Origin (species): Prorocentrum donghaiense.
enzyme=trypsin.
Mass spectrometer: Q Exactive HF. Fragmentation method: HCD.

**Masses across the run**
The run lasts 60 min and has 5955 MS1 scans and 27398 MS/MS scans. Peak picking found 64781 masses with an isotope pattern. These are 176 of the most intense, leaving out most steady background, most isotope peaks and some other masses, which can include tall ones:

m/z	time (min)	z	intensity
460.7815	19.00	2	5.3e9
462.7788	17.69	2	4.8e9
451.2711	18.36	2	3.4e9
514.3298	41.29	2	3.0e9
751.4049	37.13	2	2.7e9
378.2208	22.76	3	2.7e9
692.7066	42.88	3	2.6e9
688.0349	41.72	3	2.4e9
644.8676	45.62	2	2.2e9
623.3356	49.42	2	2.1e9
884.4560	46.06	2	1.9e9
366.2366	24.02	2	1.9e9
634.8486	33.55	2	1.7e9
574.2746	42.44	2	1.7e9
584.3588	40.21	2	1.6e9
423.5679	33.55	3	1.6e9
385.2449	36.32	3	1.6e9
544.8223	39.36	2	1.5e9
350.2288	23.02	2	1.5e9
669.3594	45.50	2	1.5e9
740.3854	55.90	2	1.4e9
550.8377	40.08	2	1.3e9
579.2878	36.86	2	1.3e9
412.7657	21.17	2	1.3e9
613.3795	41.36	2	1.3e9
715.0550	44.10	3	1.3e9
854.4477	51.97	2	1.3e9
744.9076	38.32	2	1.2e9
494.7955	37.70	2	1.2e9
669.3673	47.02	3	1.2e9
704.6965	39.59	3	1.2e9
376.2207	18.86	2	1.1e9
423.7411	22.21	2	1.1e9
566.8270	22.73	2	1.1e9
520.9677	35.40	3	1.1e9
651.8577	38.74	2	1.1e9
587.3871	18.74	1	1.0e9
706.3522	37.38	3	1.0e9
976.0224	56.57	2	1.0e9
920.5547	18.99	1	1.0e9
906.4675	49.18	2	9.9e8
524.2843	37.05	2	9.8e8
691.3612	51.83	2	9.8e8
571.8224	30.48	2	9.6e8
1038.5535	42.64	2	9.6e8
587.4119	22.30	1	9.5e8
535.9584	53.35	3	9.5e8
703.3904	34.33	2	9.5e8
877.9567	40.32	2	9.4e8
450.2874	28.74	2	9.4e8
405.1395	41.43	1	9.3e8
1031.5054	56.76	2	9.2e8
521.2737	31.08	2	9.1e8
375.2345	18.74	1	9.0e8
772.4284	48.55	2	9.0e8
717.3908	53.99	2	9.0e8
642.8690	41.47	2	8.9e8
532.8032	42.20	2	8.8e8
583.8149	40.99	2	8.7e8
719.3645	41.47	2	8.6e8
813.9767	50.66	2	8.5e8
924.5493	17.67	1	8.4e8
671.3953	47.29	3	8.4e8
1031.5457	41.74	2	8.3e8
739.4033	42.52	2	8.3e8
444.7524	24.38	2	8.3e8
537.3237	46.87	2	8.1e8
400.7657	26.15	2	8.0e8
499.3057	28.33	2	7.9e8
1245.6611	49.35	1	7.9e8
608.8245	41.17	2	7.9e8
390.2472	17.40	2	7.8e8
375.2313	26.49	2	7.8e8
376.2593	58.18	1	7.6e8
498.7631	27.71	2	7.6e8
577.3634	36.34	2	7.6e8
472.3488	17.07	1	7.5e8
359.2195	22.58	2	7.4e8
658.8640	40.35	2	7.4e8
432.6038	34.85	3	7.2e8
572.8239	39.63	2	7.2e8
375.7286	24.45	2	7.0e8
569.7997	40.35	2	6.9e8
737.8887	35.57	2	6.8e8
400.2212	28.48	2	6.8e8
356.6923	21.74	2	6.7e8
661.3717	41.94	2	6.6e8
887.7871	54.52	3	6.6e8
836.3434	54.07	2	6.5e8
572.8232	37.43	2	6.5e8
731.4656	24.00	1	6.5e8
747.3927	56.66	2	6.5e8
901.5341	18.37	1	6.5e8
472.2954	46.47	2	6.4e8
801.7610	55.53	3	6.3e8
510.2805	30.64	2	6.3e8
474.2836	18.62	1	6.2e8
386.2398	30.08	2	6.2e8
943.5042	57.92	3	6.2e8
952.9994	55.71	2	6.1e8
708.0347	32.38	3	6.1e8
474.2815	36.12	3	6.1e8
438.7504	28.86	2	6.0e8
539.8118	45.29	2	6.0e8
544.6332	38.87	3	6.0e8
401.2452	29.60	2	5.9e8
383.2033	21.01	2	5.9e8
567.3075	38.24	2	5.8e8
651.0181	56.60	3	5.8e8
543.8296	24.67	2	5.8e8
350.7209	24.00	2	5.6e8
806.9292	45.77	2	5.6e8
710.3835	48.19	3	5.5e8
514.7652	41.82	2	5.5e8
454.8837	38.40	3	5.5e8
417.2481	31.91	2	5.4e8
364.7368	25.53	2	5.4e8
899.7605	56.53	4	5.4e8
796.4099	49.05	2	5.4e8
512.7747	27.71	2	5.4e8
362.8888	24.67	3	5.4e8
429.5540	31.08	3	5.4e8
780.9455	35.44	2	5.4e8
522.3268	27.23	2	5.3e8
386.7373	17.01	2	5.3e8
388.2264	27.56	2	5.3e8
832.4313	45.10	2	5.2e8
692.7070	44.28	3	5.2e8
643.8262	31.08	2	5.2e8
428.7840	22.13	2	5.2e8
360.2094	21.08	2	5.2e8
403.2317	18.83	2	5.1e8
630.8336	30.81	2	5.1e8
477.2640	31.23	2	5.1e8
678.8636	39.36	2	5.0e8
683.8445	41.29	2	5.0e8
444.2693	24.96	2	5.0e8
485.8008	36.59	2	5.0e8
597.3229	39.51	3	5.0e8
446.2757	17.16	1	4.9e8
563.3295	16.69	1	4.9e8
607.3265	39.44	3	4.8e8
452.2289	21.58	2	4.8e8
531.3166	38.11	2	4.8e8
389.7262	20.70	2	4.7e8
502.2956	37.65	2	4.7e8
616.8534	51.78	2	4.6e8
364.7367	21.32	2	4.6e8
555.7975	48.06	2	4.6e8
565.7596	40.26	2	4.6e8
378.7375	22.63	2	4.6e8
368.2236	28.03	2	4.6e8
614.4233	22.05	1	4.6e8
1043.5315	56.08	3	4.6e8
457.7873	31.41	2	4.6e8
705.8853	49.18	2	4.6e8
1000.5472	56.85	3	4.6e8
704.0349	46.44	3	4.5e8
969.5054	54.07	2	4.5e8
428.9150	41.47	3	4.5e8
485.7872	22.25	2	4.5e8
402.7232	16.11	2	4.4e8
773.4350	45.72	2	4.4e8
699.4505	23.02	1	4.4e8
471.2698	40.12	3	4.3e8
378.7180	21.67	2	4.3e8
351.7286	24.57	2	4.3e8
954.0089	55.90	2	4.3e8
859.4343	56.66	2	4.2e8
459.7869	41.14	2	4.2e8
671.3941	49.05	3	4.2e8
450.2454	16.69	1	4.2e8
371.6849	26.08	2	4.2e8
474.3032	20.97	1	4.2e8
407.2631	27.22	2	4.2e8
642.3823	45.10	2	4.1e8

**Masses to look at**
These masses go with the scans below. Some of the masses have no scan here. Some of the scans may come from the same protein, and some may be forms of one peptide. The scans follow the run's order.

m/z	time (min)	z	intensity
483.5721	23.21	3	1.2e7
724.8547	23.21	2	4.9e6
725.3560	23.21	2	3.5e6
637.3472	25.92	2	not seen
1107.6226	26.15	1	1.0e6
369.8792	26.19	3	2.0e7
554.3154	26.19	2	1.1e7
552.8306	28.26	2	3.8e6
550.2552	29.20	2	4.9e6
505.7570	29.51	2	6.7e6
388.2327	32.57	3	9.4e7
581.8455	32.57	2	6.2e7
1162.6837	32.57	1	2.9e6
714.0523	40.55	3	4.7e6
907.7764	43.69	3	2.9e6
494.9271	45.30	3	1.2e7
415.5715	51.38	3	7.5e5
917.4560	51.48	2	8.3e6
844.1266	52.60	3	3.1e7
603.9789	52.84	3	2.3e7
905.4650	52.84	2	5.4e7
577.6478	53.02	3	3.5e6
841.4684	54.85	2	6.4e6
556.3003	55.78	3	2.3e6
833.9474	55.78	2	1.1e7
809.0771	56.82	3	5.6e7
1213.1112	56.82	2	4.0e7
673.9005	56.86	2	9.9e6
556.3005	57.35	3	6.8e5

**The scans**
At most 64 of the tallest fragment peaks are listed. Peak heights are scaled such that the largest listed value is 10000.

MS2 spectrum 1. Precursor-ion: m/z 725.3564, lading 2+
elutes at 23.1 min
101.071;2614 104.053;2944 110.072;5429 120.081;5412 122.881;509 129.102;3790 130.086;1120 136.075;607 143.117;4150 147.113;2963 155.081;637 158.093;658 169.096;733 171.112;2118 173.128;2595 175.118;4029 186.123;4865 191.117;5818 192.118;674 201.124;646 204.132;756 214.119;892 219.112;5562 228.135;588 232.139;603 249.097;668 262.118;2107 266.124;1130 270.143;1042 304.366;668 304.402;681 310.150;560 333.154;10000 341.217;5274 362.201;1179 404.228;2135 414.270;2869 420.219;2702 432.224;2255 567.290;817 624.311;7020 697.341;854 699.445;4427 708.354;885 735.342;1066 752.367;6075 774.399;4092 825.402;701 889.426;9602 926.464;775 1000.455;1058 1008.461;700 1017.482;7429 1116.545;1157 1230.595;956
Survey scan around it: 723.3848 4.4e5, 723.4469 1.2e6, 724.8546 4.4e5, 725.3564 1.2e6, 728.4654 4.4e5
Fragment ions:
101.07: imm(Q)
110.07: imm(H)
120.08: imm(F)
158.09: y1-NH3
175.12: y1
186.12: int. NV-CO
191.12: a2
214.12: int. NV
219.11: b2
228.14: int. VQ
232.14: y2
262.12: int. FN
266.12: int. QH
333.15: b3
404.23: a4
420.22: y4
432.22: b4
567.29: y5
624.31: y6
697.34: b6
735.34: y7-NH3
752.37: y7
825.40: b7
889.43: y8
1000.46: y9-NH3
1017.48: y9
1116.55: y10
1230.60: y11
What it could be:
#1 AFNVQHQGFSTGR selected as M+1 [0.99]
Source protein: Cytochrome b5 heme-binding domain-containing protein (PCOR1329_LOCUS17516, A0ABN9R4H5, Prorocentrum cordatum)

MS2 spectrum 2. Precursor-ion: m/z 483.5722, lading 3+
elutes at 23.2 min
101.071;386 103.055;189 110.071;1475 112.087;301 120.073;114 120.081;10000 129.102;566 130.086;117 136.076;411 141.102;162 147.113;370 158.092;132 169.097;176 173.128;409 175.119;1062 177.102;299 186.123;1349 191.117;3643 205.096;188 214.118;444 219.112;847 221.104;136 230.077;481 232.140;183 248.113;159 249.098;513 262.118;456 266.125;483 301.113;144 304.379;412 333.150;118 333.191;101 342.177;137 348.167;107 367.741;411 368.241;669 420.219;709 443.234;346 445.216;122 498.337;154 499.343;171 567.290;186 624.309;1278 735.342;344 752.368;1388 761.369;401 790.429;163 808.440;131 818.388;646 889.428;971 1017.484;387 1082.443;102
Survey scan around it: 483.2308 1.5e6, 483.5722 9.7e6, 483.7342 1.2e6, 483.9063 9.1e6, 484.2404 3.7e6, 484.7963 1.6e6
Fragment ions:
101.07: imm(Q)
110.07: imm(H)
112.09: imm(R-NH3)
120.08: imm(F)
158.09: y1-NH3
175.12: y1
177.10: int. GF-CO
186.12: int. NV-CO
191.12: a2
205.10: int. GF
214.12: int. NV
219.11: b2
232.14: y2
262.12: int. FN
266.13: int. QH
333.19: y3
342.18: int. NVQ
420.22: y4
445.22: y8 2+
567.29: y5
624.31: y6
735.34: y7-NH3
752.37: y7
889.43: y8
1017.48: y9
What it could be:
#1 AFNVQHQGFSTGR [0.99]
Source protein: Cytochrome b5 heme-binding domain-containing protein (PCOR1329_LOCUS17516, A0ABN9R4H5, Prorocentrum cordatum)

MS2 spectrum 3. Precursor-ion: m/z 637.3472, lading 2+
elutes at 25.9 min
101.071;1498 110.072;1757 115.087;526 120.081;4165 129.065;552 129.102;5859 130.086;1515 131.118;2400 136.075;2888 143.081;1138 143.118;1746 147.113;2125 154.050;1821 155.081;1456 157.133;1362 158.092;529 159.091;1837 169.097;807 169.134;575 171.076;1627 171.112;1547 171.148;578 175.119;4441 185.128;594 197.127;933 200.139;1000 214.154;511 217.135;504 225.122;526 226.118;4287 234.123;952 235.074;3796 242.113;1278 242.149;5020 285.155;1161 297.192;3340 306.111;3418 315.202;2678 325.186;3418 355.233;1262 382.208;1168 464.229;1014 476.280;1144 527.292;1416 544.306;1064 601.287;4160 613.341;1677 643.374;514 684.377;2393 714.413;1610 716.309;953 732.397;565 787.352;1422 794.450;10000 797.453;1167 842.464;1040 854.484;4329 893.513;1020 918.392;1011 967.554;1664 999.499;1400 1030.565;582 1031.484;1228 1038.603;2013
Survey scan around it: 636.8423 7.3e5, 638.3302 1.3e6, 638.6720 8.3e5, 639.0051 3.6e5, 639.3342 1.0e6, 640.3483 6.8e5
Fragment ions:
110.07: imm(H)
158.09: y1-NH3
171.08: b2-CH4SO
175.12: y1
235.07: b2
242.11: b3-CH4SO
242.15: int. ALG
306.11: b3
355.23: int. ALGL
476.28: y4
613.34: y5
684.38: y6
797.45: y7
854.48: y8
1038.60: y10
What it could be:
#1 SM(ox)ALGLAHTLSR selected as M+1 [0.90]
Source protein: Nop domain-containing protein (PCOR1329_LOCUS70477, A0ABN9WY98, Prorocentrum cordatum)

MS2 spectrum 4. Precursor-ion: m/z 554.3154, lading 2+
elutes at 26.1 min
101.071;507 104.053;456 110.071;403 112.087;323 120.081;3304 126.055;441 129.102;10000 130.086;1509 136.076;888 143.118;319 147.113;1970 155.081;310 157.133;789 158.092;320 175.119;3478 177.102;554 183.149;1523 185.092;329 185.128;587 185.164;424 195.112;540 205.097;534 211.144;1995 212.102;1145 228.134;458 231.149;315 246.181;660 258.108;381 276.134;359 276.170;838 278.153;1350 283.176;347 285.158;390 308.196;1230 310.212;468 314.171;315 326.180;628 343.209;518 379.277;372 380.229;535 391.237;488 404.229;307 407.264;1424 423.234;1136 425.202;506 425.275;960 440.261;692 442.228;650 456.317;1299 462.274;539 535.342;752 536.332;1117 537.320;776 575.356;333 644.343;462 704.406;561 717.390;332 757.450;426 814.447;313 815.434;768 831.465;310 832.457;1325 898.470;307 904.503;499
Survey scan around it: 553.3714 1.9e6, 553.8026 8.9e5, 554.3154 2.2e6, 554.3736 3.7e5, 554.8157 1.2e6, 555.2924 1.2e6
Fragment ions:
101.07: imm(Q)
104.05: imm(M)
120.08: imm(F)
129.10: y1-H2O
130.09: y1-NH3
147.11: y1
276.17: b2
278.15: y2
314.17: int. EIA
391.24: y3
404.23: b3
442.23: int. QEIA
462.27: y4
575.36: y5
704.41: y6
717.39: b6
814.45: y7-H2O
815.43: y7-NH3
832.46: y7
What it could be:
#1 FKQEIAIMK [0.99]
Source protein: a variant or close relative of Calmodulin (PCOR1329_LOCUS70533, A0ABN9WYF2, Prorocentrum cordatum)

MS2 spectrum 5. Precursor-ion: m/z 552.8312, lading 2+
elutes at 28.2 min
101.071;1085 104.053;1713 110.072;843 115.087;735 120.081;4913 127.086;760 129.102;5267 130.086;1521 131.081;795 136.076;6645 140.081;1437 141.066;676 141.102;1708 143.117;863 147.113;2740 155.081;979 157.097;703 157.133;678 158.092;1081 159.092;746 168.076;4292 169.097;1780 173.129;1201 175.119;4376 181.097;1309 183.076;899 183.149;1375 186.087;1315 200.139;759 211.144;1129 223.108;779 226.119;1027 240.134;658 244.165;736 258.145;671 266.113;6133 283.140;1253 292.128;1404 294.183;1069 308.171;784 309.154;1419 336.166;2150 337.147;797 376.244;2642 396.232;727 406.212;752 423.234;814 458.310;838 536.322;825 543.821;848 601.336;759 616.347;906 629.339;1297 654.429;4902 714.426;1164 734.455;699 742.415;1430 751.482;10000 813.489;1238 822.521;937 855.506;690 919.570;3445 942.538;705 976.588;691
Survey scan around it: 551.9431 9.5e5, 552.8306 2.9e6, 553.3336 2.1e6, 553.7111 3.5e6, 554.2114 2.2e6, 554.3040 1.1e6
Fragment ions:
101.07: a1
127.09: int. GP-CO
141.10: int. PA-CO
155.08: int. GP
158.09: a2
168.08: b2-H2O
169.10: int. PA
175.12: y1
186.09: b2
226.12: int. GPA
266.11: b3-NH3
283.14: b3
294.18: int. PPV
336.17: b4-H2O
337.15: b4-NH3
376.24: y7 2+
458.31: y4
543.82: p-H2O 2+
629.34: b7-H2O
654.43: y6
734.46: y7-NH3
751.48: y7
822.52: y8
919.57: y9
976.59: y10
What it could be:
#1 QGPAPPVVLAR [0.99]
Source protein: Uncharacterized protein (PCOR1329_LOCUS13611, A0ABN9QVV1, Prorocentrum cordatum)

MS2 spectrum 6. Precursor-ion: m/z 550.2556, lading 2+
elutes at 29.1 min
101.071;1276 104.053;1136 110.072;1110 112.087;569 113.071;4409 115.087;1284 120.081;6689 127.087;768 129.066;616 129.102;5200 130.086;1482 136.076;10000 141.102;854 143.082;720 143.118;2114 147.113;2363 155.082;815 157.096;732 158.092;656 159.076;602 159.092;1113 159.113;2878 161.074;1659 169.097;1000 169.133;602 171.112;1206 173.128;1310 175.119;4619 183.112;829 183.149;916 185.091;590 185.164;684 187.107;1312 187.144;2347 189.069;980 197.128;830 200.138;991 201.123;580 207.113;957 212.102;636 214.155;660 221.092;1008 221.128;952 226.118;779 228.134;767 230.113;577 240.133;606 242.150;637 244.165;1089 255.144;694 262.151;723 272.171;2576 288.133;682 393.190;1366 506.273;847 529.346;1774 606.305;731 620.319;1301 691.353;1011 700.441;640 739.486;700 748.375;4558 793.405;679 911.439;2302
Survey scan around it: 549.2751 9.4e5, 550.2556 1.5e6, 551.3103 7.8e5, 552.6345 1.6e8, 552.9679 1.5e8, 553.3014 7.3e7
Fragment ions:
104.05: imm(M)
112.09: imm(R-NH3)
136.08: imm(Y)
158.09: y1-NH3
161.07: a2
175.12: y1
189.07: b2
262.15: y2
393.19: y3
506.27: y4
620.32: y5
691.35: y6
748.38: y7
911.44: y8
What it could be:
#1 GMYGANIMSR [0.99]
Source protein: Rhodanese domain-containing protein (PCOR1329_LOCUS43293, A0ABN9TXI8, Prorocentrum cordatum)

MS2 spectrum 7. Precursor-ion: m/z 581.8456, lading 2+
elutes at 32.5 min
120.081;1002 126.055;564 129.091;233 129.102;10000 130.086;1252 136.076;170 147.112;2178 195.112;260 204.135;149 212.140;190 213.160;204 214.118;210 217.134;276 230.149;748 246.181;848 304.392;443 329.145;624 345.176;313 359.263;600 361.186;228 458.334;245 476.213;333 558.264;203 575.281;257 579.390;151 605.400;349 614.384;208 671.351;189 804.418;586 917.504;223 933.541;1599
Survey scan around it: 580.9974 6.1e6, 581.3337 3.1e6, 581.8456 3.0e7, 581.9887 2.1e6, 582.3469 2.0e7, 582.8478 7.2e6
Fragment ions:
120.08: imm(F)
129.10: y1-H2O
130.09: y1-NH3
147.11: y1
212.14: b2-H2O
213.16: int. VL
214.12: int. NV
230.15: b2
246.18: y2
329.15: int. DNV
345.18: b3
359.26: y3
361.19: int. NVF
458.33: y4
476.21: int. DNVF
605.40: y5
804.42: b7
917.50: b8
933.54: y8
What it could be:
#1 TKDNVFVLVK [0.99]
Source protein: Band 7 domain-containing protein (PCOR1329_LOCUS4176, A0ABN9PR64, Prorocentrum cordatum)

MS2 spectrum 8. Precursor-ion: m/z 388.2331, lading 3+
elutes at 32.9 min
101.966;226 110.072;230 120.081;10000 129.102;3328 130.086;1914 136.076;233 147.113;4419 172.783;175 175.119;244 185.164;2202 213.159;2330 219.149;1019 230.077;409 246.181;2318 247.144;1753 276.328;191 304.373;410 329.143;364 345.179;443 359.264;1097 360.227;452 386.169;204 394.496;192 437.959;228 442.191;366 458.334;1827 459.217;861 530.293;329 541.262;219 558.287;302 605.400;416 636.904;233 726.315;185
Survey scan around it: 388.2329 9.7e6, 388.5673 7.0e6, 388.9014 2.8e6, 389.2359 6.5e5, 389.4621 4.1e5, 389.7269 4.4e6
The same neutral mass as scan 7, at another charge and at about the same time. The peaks in common include scan 7's b3, y1, y2, y3, y4 and y5.
Fragment ions:
120.08: imm(F)
129.10: y1-H2O
130.09: y1-NH3
147.11: y1
185.16: int. VL-CO
213.16: int. VL
219.15: int. VF-CO
230.08: int. DN
246.18: y2
247.14: int. VF
329.14: int. DNV
345.18: b3
359.26: y3
360.23: int. FVL
442.19: b4-NH3
458.33: y4
459.22: b4
530.29: a5
541.26: b5-NH3
558.29: b5
605.40: y5
What it could be:
#1 TKDNVFVLVK [0.99]
Source protein: Band 7 domain-containing protein (PCOR1329_LOCUS4176, A0ABN9PR64, Prorocentrum cordatum)

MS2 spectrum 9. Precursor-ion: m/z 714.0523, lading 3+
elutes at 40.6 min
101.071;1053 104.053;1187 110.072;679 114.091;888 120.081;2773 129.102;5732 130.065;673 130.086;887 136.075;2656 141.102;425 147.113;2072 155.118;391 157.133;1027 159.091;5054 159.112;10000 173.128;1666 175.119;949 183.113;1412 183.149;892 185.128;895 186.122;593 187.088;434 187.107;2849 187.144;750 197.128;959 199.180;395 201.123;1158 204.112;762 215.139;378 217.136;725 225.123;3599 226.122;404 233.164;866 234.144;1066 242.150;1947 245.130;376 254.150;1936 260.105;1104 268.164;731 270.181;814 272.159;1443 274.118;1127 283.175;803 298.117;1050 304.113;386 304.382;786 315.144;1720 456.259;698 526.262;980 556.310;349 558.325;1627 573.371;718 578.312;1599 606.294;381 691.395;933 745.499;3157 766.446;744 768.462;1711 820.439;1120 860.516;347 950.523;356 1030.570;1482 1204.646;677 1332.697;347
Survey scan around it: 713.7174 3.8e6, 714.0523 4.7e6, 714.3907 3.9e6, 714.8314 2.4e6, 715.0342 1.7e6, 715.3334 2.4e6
Fragment ions:
101.07: imm(Q)
129.10: a2
130.09: y1-NH3
147.11: y1
159.09: imm(W)
234.14: y2
270.18: b3
283.18: int. PGK
456.26: b4
526.26: int. PGKNE
578.31: y6
691.40: y7
820.44: y8
1030.57: y10
What it could be:
#1 VGIWQPGKNEPLEIGSSLSK selected as M+1 [0.80]
#2 VGIWQPGKN(deam)EPLEIGSSLSK [0.05]
Source protein: U3 small nucleolar RNA-associated protein 15 C-terminal domain-containing protein (PCOR1329_LOCUS68731, A0ABN9WMD3, Prorocentrum cordatum)

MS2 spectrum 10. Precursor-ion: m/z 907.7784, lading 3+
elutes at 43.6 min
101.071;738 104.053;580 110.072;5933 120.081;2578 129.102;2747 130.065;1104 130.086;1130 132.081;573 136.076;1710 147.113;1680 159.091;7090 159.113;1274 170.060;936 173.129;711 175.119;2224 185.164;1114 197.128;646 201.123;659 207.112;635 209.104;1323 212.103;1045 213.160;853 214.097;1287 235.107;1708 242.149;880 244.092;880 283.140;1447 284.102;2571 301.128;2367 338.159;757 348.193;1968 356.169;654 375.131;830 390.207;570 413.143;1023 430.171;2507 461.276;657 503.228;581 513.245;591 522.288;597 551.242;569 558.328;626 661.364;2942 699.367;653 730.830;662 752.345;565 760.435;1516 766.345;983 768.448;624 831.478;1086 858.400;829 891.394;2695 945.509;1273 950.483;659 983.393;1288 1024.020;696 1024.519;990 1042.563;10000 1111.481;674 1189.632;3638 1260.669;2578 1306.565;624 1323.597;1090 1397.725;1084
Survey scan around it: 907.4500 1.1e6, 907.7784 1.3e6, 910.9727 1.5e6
Fragment ions:
101.07: imm(Q)
104.05: imm(M)
110.07: imm(H)
120.08: imm(F)
159.09: imm(W)
173.13: int. LS-CO
175.12: y1
201.12: int. LS
209.10: int. HA
212.10: int. PN
244.09: int. NE
283.14: int. PNA
284.10: b2-NH3
301.13: b2
356.17: int. HAF
375.13: int. NEM
390.21: y3
413.14: b3-NH3
430.17: b3
513.25: int. LFHD
661.36: y6
699.37: y13 2+
730.83: b11 2+
760.44: y7
766.35: b12 2+
831.48: y8
945.51: y9
950.48: y17 2+
1024.02: y18 2+
1024.52: y18 2+ isotope
1042.56: y10
1189.63: y11
1260.67: y12
1306.57: b10-NH3
1323.60: b10
1397.73: y13
What it could be:
#1 WNEMLFHDLHHAFPNAVGTLSQR selected as M+1 [0.99]
Source protein: Fatty acid desaturase domain-containing protein (PCOR1329_LOCUS19203, A0ABN9RDW9, Prorocentrum cordatum)

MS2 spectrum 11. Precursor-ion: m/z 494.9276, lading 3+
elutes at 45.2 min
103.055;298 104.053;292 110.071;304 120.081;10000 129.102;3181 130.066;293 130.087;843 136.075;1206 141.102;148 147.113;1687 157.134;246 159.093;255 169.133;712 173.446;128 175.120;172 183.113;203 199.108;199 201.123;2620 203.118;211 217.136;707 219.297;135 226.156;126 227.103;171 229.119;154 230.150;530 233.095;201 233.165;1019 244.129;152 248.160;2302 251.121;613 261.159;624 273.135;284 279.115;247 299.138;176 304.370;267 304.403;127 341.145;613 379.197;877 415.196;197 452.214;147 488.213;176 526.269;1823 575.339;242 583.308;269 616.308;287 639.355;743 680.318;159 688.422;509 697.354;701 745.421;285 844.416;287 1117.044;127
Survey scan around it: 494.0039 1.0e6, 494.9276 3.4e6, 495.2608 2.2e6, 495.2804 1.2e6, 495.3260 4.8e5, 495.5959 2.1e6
Fragment ions:
104.05: imm(M)
120.08: imm(F)
129.10: y1-H2O
130.09: y1-NH3
147.11: y1
199.11: int. PE-CO
201.12: a2
226.16: int. KP
227.10: int. PE
229.12: b2
230.15: y2-H2O
233.10: int. MT
233.17: int. FL-CO
248.16: y2
251.12: int. FM-CO
261.16: int. FL
279.12: int. FM
341.15: int. PEN
379.20: y3
488.21: int. PENF
526.27: y4
583.31: b5
639.36: y5
680.32: b6-NH3
697.35: b6
844.42: b7
What it could be:
#1 DLKPENFLFMTK [0.99]
Source protein: Calmodulin (PCOR1329_LOCUS70533, A0ABN9WYF2, Prorocentrum cordatum)

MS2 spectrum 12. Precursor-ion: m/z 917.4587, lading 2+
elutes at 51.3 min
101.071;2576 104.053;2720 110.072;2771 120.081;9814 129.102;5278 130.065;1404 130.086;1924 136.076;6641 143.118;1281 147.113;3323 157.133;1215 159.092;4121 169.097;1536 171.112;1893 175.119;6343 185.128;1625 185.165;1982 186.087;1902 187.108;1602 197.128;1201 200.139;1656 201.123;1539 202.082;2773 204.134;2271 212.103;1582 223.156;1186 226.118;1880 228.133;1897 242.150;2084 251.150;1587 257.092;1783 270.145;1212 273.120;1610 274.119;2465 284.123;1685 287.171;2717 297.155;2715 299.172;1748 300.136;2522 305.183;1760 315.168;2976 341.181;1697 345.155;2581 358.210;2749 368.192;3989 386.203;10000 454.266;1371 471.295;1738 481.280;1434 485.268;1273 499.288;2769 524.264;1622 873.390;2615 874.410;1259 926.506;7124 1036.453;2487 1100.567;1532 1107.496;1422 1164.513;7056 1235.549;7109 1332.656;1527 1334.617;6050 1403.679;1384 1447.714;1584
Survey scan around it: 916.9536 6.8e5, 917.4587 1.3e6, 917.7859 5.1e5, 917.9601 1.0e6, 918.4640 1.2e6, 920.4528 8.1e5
Fragment ions:
104.05: imm(M)
120.08: imm(F)
136.08: imm(Y)
143.12: int. GL-CO
157.13: int. LA-CO
171.11: int. GL
175.12: y1
185.13: int. LA
202.08: b3
228.13: int. GGL
242.15: int. GLA
287.17: a4
297.16: b4-H2O
299.17: int. GGLA
315.17: b4
358.21: a5
368.19: b5-H2O
386.20: b5
471.30: a6
481.28: b6-H2O
499.29: b6
524.26: y4
873.39: y7
1036.45: y8
1107.50: y9
1164.51: y10
1235.55: y11
1334.62: y12
1447.71: y13
What it could be:
#1 SGGLAIVAGAYGYEFAMR selected as M+1 [0.99]
Source protein: starch synthase (PCOR1329_LOCUS10413, A0ABN9QB61, Prorocentrum cordatum)

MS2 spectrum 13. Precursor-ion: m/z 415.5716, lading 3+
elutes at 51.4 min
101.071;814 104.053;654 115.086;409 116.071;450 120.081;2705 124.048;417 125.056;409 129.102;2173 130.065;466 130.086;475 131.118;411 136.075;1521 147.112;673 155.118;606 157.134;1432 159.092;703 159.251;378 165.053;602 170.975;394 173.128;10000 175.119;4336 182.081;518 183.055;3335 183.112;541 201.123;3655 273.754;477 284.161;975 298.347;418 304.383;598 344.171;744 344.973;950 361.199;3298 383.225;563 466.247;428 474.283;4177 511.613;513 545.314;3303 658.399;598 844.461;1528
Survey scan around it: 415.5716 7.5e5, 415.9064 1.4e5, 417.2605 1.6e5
Fragment ions:
159.09: imm(W)
173.13: a2
175.12: y1
183.11: b2-H2O
201.12: b2
284.16: b3-H2O
344.17: y2-NH3
361.20: y2
383.23: b4-H2O
474.28: y3
545.31: y4
658.40: y5
844.46: y7
What it could be:
#1 SLTVADLALWR [0.99]
Source protein: Glutathione transferase (PCOR1329_LOCUS3463, A0ABN9PMS9, Prorocentrum cordatum)

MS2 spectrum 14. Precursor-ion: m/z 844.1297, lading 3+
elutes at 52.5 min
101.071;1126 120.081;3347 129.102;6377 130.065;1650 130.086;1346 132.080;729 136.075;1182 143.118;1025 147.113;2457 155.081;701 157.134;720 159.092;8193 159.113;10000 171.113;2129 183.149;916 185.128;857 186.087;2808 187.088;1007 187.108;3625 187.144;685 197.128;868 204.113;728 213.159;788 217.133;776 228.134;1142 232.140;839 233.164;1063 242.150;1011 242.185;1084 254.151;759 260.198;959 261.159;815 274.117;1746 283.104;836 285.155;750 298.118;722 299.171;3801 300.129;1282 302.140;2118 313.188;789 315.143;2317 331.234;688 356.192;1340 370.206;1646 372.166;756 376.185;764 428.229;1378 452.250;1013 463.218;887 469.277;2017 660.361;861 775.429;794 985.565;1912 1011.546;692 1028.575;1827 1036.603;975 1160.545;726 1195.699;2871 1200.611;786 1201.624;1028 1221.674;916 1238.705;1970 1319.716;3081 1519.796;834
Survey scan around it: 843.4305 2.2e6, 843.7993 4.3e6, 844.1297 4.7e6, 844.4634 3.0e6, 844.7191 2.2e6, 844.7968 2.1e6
Fragment ions:
101.07: imm(Q)
129.10: y1-H2O
130.09: y1-NH3
136.08: imm(Y)
143.12: a2
147.11: y1
159.09: imm(W)
171.11: b2
299.17: int. AIN
313.19: int. QLA
370.21: int. AINA
428.23: int. IWQ
452.25: b5-NH3
469.28: b5
660.36: y12 2+
1036.60: y9
1319.72: y12
1519.80: y14
What it could be:
#1 VAINAIWQLAEPADGTVKVELYK selected as M+2 [0.80]
#2 VAINAIWQ(deam)LAEPADGTVKVELYK selected as M+1 [0.05]
Source protein: argininosuccinate synthase (PCOR1329_LOCUS53899, A0ABN9V2U3, Prorocentrum cordatum)

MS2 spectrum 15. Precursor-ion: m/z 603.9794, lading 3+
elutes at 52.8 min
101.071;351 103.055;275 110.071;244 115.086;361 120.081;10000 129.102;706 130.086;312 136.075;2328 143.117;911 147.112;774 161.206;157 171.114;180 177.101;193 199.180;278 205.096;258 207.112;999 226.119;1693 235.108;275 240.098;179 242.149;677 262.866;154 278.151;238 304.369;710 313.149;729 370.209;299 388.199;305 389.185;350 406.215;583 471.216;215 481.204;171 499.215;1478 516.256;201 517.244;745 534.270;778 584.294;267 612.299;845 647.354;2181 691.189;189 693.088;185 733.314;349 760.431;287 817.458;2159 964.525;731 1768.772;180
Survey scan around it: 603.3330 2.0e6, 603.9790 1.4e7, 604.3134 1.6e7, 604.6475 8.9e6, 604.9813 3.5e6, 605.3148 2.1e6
Fragment ions:
101.07: imm(Q)
120.08: imm(F)
129.10: y1-H2O
130.09: y1-NH3
136.08: imm(Y)
143.12: int. GI-CO
147.11: y1
171.11: int. GI
177.10: int. FG-CO
205.10: int. FG
207.11: a2
226.12: int. PQ
235.11: b2
242.15: int. LQ
278.15: y2
313.15: int. PQS
370.21: int. LQQ
388.20: y3-H2O
389.19: y3-NH3
406.22: y3
499.22: int. PQSGE
516.26: y4-H2O
517.24: y4-NH3
534.27: y4
612.30: int. PQSGEI
647.35: y5
733.31: b7
760.43: y6
817.46: y7
964.53: y8
What it could be:
#1 YAPQSGEIFGILQQMK [0.99]
Source protein: Cytochrome b5 heme-binding domain-containing protein (PCOR1329_LOCUS17516, A0ABN9R4H5, Prorocentrum cordatum)

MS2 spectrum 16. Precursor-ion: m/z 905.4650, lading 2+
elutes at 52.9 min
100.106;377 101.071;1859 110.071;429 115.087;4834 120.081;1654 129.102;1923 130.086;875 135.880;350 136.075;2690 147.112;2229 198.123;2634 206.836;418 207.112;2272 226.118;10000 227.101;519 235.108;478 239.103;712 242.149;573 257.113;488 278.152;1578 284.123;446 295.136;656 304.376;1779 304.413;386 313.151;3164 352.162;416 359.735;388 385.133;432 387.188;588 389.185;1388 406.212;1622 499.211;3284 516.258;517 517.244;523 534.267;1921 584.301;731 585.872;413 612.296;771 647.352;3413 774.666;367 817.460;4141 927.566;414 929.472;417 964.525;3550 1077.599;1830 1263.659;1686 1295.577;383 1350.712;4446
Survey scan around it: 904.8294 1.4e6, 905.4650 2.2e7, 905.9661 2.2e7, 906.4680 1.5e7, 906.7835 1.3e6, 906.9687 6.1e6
Same neutral mass as scan 15, at another charge and at about the same time. Recurring here: scan 15's b2, y1, y2, y3, y4, y5, y7 and y8.
Fragment ions:
101.07: imm(Q)
120.08: imm(F)
129.10: y1-H2O
130.09: y1-NH3
136.08: imm(Y)
147.11: y1
198.12: int. PQ-CO
207.11: a2
226.12: int. PQ
235.11: b2
242.15: int. LQ
278.15: y2
295.14: int. PQS-H2O
313.15: int. PQS
387.19: int. SGEI
389.19: y3-NH3
406.21: y3
499.21: int. PQSGE
516.26: y4-H2O
517.24: y4-NH3
534.27: y4
612.30: int. PQSGEI
647.35: y5
817.46: y7
964.53: y8
1077.60: y9
1263.66: y11
1350.71: y12
What it could be:
#1 YAPQSGEIFGILQQMK [0.99]
Source protein: Cytochrome b5 heme-binding domain-containing protein (PCOR1329_LOCUS17516, A0ABN9R4H5, Prorocentrum cordatum)

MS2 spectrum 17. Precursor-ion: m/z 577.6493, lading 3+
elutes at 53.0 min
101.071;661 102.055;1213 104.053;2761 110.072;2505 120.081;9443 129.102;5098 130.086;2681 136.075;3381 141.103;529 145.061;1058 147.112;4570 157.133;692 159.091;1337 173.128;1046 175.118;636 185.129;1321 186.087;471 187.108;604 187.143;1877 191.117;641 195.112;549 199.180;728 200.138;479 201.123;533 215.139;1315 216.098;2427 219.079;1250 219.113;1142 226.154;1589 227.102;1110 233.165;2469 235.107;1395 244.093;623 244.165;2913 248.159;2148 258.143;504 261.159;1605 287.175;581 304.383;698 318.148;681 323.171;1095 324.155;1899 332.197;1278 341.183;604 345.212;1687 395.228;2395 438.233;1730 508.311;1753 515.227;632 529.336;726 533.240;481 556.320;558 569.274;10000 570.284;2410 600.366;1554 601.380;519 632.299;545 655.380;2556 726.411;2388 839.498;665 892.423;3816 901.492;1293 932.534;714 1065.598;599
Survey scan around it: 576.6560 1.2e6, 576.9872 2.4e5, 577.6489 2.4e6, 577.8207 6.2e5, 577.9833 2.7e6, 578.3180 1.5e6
Fragment ions:
102.06: imm(E)
104.05: imm(M)
120.08: imm(F)
129.10: y1-H2O
130.09: y1-NH3
147.11: y1
157.13: int. LA-CO
185.13: int. LA
191.12: int. AF-CO
195.11: int. PP
219.11: int. AF
226.15: b2
227.10: int. PE
233.17: int. FL-CO
248.16: y2
261.16: int. FL
323.17: b3-H2O
324.16: b3-NH3
332.20: int. LAF
341.18: b3
395.23: y3
438.23: b4
508.31: y4
569.27: b5
655.38: y5
726.41: y6
839.50: y7
892.42: b8
1065.60: y9
What it could be:
#1 KPDPMPPELAFLFTK [0.90]
Source protein: Fatty acid desaturase domain-containing protein (PCOR1329_LOCUS19203, A0ABN9RDW9, Prorocentrum cordatum)

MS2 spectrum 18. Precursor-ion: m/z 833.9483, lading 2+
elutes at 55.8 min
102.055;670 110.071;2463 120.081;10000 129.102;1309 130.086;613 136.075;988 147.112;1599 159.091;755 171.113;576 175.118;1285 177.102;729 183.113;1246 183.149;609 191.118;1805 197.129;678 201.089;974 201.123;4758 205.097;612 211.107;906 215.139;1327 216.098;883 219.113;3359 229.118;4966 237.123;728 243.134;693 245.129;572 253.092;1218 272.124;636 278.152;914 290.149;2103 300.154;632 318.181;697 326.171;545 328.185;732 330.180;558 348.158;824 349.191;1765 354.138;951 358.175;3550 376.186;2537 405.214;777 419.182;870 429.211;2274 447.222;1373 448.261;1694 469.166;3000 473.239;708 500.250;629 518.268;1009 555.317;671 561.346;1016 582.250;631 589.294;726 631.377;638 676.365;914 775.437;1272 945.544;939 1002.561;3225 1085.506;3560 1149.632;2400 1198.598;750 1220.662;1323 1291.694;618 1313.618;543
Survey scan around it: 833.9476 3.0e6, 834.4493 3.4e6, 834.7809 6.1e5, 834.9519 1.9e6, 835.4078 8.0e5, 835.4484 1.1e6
Fragment ions:
102.06: a1
120.08: imm(F)
129.10: y1-H2O
130.09: y1-NH3
147.11: y1
171.11: int. GI
177.10: int. FG-CO
191.12: int. FA-CO
201.12: a2
205.10: int. FG
211.11: b2-H2O
219.11: int. FA
229.12: b2
278.15: y2
290.15: int. FAA
318.18: int. VFA
328.19: int. IVD
349.19: y3
358.18: b3-H2O
376.19: b3
429.21: b4-H2O
447.22: b4
448.26: y4
500.25: b5-H2O
518.27: b5
561.35: y5
676.37: y6
775.44: y7
945.54: y9
1002.56: y10
1149.63: y11
1220.66: y12
1291.69: y13
What it could be:
#1 EVFAAFGGIVDIVAMK [0.99]
Source protein: RRM domain-containing protein (PCOR1329_LOCUS14800, A0ABN9QTI7, Prorocentrum cordatum)

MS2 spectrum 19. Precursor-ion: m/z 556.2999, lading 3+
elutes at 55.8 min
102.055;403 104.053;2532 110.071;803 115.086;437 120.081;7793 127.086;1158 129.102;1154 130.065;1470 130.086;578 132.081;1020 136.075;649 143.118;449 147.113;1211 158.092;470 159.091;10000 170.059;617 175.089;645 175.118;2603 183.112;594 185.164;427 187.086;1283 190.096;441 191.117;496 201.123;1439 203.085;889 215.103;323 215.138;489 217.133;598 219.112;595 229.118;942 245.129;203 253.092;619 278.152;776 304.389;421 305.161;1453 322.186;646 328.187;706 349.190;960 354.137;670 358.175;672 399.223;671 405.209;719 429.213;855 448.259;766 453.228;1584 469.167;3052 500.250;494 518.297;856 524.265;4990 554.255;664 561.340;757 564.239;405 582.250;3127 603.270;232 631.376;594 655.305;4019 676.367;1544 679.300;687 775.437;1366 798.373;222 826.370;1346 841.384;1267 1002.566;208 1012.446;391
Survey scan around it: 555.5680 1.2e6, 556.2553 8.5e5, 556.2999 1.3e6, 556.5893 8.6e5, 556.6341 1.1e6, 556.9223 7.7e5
The same neutral mass as scan 18, in a different charge state and at about the same time. The peaks in common include scan 18's y1, y2, y3, y4, y5, y6, y7 and y10.
Fragment ions:
102.06: a1
104.05: imm(M)
120.08: imm(F)
129.10: y1-H2O
130.09: y1-NH3
147.11: y1
201.12: a2
229.12: b2
278.15: y2
328.19: int. IVD
349.19: y3
358.18: b3-H2O
399.22: int. DIVA
429.21: b4-H2O
448.26: y4
500.25: b5-H2O
561.34: y5
676.37: y6
775.44: y7
1002.57: y10
What it could be:
#1 EVFAAFGGIVDIVAMK [0.99]
Source protein: RRM domain-containing protein (PCOR1329_LOCUS14800, A0ABN9QTI7, Prorocentrum cordatum)

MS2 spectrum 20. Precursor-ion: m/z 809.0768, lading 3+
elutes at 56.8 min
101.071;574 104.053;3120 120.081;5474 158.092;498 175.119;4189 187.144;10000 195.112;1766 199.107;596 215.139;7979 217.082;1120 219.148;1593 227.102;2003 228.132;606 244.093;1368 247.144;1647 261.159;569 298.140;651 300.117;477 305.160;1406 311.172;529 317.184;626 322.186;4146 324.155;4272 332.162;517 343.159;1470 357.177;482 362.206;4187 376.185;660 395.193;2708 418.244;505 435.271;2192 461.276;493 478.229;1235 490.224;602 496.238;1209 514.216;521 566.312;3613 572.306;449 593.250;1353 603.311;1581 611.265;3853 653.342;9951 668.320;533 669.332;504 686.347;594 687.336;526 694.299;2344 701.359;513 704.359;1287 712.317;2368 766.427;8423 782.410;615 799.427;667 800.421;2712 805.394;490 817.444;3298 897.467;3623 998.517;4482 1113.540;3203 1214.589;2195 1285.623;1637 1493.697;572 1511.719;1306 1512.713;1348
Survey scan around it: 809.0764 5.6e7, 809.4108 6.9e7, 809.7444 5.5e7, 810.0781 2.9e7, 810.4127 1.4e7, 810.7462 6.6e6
Fragment ions:
104.05: imm(M)
120.08: imm(F)
158.09: y1-NH3
175.12: y1
187.14: a2
195.11: int. PP
199.11: int. PE-CO
215.14: b2
217.08: int. TD
219.15: int. FV-CO
227.10: int. PE
228.13: int. NL
244.09: int. EN
247.14: int. FV
261.16: int. LF
298.14: int. PEA
305.16: y2-NH3
322.19: y2
324.16: int. PPE
332.16: int. MLS
343.16: int. VEN
357.18: int. ENL
362.21: b3
376.19: int. FVE
395.19: int. PPEA
418.24: y3-NH3
435.27: y3
461.28: b4
496.24: int. PPEAT
514.22: int. PEATD
566.31: y4
572.31: b5-H2O
611.27: int. PPEATD
653.34: y5
686.35: b6-H2O
687.34: b6-NH3
704.36: b6
766.43: y6
799.43: b7-H2O
800.42: b7-NH3
817.44: b7
897.47: y7
998.52: y8
1113.54: y9
1214.59: y10
1285.62: y11
1511.72: y13
1512.71: y13 isotope
What it could be:
#1 TLFVENLPPEATDTMLSMLFR [0.99]
Source protein: RRM domain-containing protein (PCOR1329_LOCUS14800, A0ABN9QTI7, Prorocentrum cordatum)

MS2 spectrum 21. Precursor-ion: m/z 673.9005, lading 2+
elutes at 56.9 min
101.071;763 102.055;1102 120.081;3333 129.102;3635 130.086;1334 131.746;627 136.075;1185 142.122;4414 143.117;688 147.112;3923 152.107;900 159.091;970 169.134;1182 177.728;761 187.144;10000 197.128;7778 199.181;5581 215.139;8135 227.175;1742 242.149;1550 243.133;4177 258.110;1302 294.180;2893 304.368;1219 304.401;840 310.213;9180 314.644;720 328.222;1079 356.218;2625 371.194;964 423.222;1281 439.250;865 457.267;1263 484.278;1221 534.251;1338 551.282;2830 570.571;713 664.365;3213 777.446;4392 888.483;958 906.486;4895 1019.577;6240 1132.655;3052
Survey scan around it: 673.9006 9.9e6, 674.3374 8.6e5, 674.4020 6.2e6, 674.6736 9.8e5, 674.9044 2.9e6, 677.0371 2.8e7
Fragment ions:
101.07: imm(Q)
102.06: imm(E)
120.08: imm(F)
129.10: y1-H2O
130.09: y1-NH3
147.11: y1
187.14: a2
197.13: b2-H2O
199.18: int. LL-CO
215.14: b2
227.18: int. LL
242.15: int. LQ
243.13: int. LE
258.11: int. QE
294.18: y2
310.21: b3-H2O
328.22: b3
356.22: int. LLE
371.19: int. LQE
423.22: y3
457.27: int. TLLE
484.28: int. ELLQ
534.25: y4-NH3
551.28: y4
664.37: y5
777.45: y6
888.48: y7-H2O
906.49: y7
1019.58: y8
1132.66: y9
What it could be:
#1 LTLLELLQEFK [0.99]
Source protein: Uncharacterized protein (PCOR1329_LOCUS6393, A0ABN9PVG4, Prorocentrum cordatum)

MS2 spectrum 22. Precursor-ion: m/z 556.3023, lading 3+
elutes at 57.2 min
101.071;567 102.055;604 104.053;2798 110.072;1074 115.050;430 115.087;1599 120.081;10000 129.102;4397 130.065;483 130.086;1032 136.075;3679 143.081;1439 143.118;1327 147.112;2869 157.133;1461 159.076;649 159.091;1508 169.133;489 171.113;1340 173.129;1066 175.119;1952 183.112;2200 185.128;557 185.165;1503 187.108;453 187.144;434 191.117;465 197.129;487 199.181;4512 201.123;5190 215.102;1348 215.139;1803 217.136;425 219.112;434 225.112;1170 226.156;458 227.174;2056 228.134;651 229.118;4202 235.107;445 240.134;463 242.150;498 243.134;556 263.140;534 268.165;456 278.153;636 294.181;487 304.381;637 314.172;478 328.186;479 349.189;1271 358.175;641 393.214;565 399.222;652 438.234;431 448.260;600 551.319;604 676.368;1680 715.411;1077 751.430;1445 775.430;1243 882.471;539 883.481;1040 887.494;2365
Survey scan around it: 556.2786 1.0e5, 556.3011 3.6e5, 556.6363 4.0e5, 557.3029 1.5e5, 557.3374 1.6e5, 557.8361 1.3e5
The same neutral mass as scan 18, in a different charge state. Shared peaks include scan 18's b2, y1, y2, y3, y4, y6 and y7.
Fragment ions:
102.06: a1
104.05: imm(M)
120.08: imm(F)
129.10: y1-H2O
130.09: y1-NH3
147.11: y1
201.12: a2
228.13: int. GGI
229.12: b2
278.15: y2
328.19: int. IVD
349.19: y3
358.18: b3-H2O
399.22: int. DIVA
448.26: y4
676.37: y6
775.43: y7
What it could be:
#1 EVFAAFGGIVDIVAMK [0.90]
Source protein: RRM domain-containing protein (PCOR1329_LOCUS14800, A0ABN9QTI7, Prorocentrum cordatum)

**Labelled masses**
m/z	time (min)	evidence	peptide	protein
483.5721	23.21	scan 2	AFNVQHQGFSTGR	Cytochrome b5 heme-binding domain-containing protein (A0ABN9R4H5)
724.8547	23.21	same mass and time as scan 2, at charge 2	AFNVQHQGFSTGR	Cytochrome b5 heme-binding domain-containing protein (A0ABN9R4H5)
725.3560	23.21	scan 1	AFNVQHQGFSTGR selected as M+1	Cytochrome b5 heme-binding domain-containing protein (A0ABN9R4H5)
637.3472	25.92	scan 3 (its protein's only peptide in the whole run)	SM(ox)ALGLAHTLSR selected as M+1	Nop domain-containing protein (A0ABN9WY98) (rests on one peptide)
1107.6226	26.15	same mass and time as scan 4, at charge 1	FKQEIAIMK	a variant or close relative of Calmodulin (A0ABN9WYF2)
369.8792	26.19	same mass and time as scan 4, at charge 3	FKQEIAIMK	a variant or close relative of Calmodulin (A0ABN9WYF2)
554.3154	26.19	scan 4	FKQEIAIMK	a variant or close relative of Calmodulin (A0ABN9WYF2)
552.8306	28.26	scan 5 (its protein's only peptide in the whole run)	QGPAPPVVLAR	Uncharacterized protein (A0ABN9QVV1) (rests on one peptide)
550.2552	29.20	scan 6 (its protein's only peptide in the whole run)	GMYGANIMSR	Rhodanese domain-containing protein (A0ABN9TXI8) (rests on one peptide)
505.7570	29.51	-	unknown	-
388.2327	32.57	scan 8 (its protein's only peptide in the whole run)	TKDNVFVLVK	Band 7 domain-containing protein (A0ABN9PR64) (rests on one peptide)
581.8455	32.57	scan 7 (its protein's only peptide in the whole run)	TKDNVFVLVK	Band 7 domain-containing protein (A0ABN9PR64) (rests on one peptide)
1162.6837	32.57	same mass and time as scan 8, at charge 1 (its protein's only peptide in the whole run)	TKDNVFVLVK	Band 7 domain-containing protein (A0ABN9PR64) (rests on one peptide)
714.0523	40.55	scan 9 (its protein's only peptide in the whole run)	VGIWQPGKNEPLEIGSSLSK selected as M+1 (uncertain)	U3 small nucleolar RNA-associated protein 15 C-terminal domain-containing protein (A0ABN9WMD3) (rests on one peptide)
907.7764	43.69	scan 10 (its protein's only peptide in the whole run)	WNEMLFHDLHHAFPNAVGTLSQR selected as M+1	Fatty acid desaturase domain-containing protein (A0ABN9RDW9) (rests on one peptide)
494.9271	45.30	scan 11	DLKPENFLFMTK	Calmodulin (A0ABN9WYF2)
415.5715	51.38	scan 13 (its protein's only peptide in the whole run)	SLTVADLALWR	Glutathione transferase (A0ABN9PMS9) (rests on one peptide)
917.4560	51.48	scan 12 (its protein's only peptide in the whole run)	SGGLAIVAGAYGYEFAMR selected as M+1	starch synthase (A0ABN9QB61) (rests on one peptide)
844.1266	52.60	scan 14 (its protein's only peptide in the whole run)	VAINAIWQLAEPADGTVKVELYK selected as M+2 (uncertain)	argininosuccinate synthase (A0ABN9V2U3) (rests on one peptide)
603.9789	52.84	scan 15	YAPQSGEIFGILQQMK	Cytochrome b5 heme-binding domain-containing protein (A0ABN9R4H5)
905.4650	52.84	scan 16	YAPQSGEIFGILQQMK	Cytochrome b5 heme-binding domain-containing protein (A0ABN9R4H5)
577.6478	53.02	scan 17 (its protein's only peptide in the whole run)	KPDPMPPELAFLFTK	Fatty acid desaturase domain-containing protein (A0ABN9RDW9) (rests on one peptide)
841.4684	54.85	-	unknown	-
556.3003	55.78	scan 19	EVFAAFGGIVDIVAMK	RRM domain-containing protein (A0ABN9QTI7)
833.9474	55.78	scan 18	EVFAAFGGIVDIVAMK	RRM domain-containing protein (A0ABN9QTI7)
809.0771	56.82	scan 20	TLFVENLPPEATDTMLSMLFR	RRM domain-containing protein (A0ABN9QTI7)
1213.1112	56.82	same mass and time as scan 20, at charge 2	TLFVENLPPEATDTMLSMLFR	RRM domain-containing protein (A0ABN9QTI7)
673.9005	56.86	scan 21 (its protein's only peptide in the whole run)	LTLLELLQEFK	Uncharacterized protein (A0ABN9PVG4) (rests on one peptide)
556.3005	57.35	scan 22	EVFAAFGGIVDIVAMK	RRM domain-containing protein (A0ABN9QTI7)

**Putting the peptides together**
- Scans 1, 2, 15 and 16: 2 peptides of Cytochrome b5 heme-binding domain-containing protein (PCOR1329_LOCUS17516, A0ABN9R4H5, Prorocentrum cordatum). These scans cover residues 211-226 and 1649-1661 of its 1688 residues.
- Scans 4 and 11: 2 peptides of Calmodulin (PCOR1329_LOCUS70533, A0ABN9WYF2, Prorocentrum cordatum) or of its close relatives.
- Scans 10 and 17: 2 peptides of Fatty acid desaturase domain-containing protein (PCOR1329_LOCUS19203, A0ABN9RDW9, Prorocentrum cordatum). These scans cover residues 90-104 and 387-409 of its 457 residues.
- Scans 18, 19, 20 and 22: 2 peptides of RRM domain-containing protein (PCOR1329_LOCUS14800, A0ABN9QTI7, Prorocentrum cordatum). These scans cover residues 35-50 and 183-203 of its 255 residues.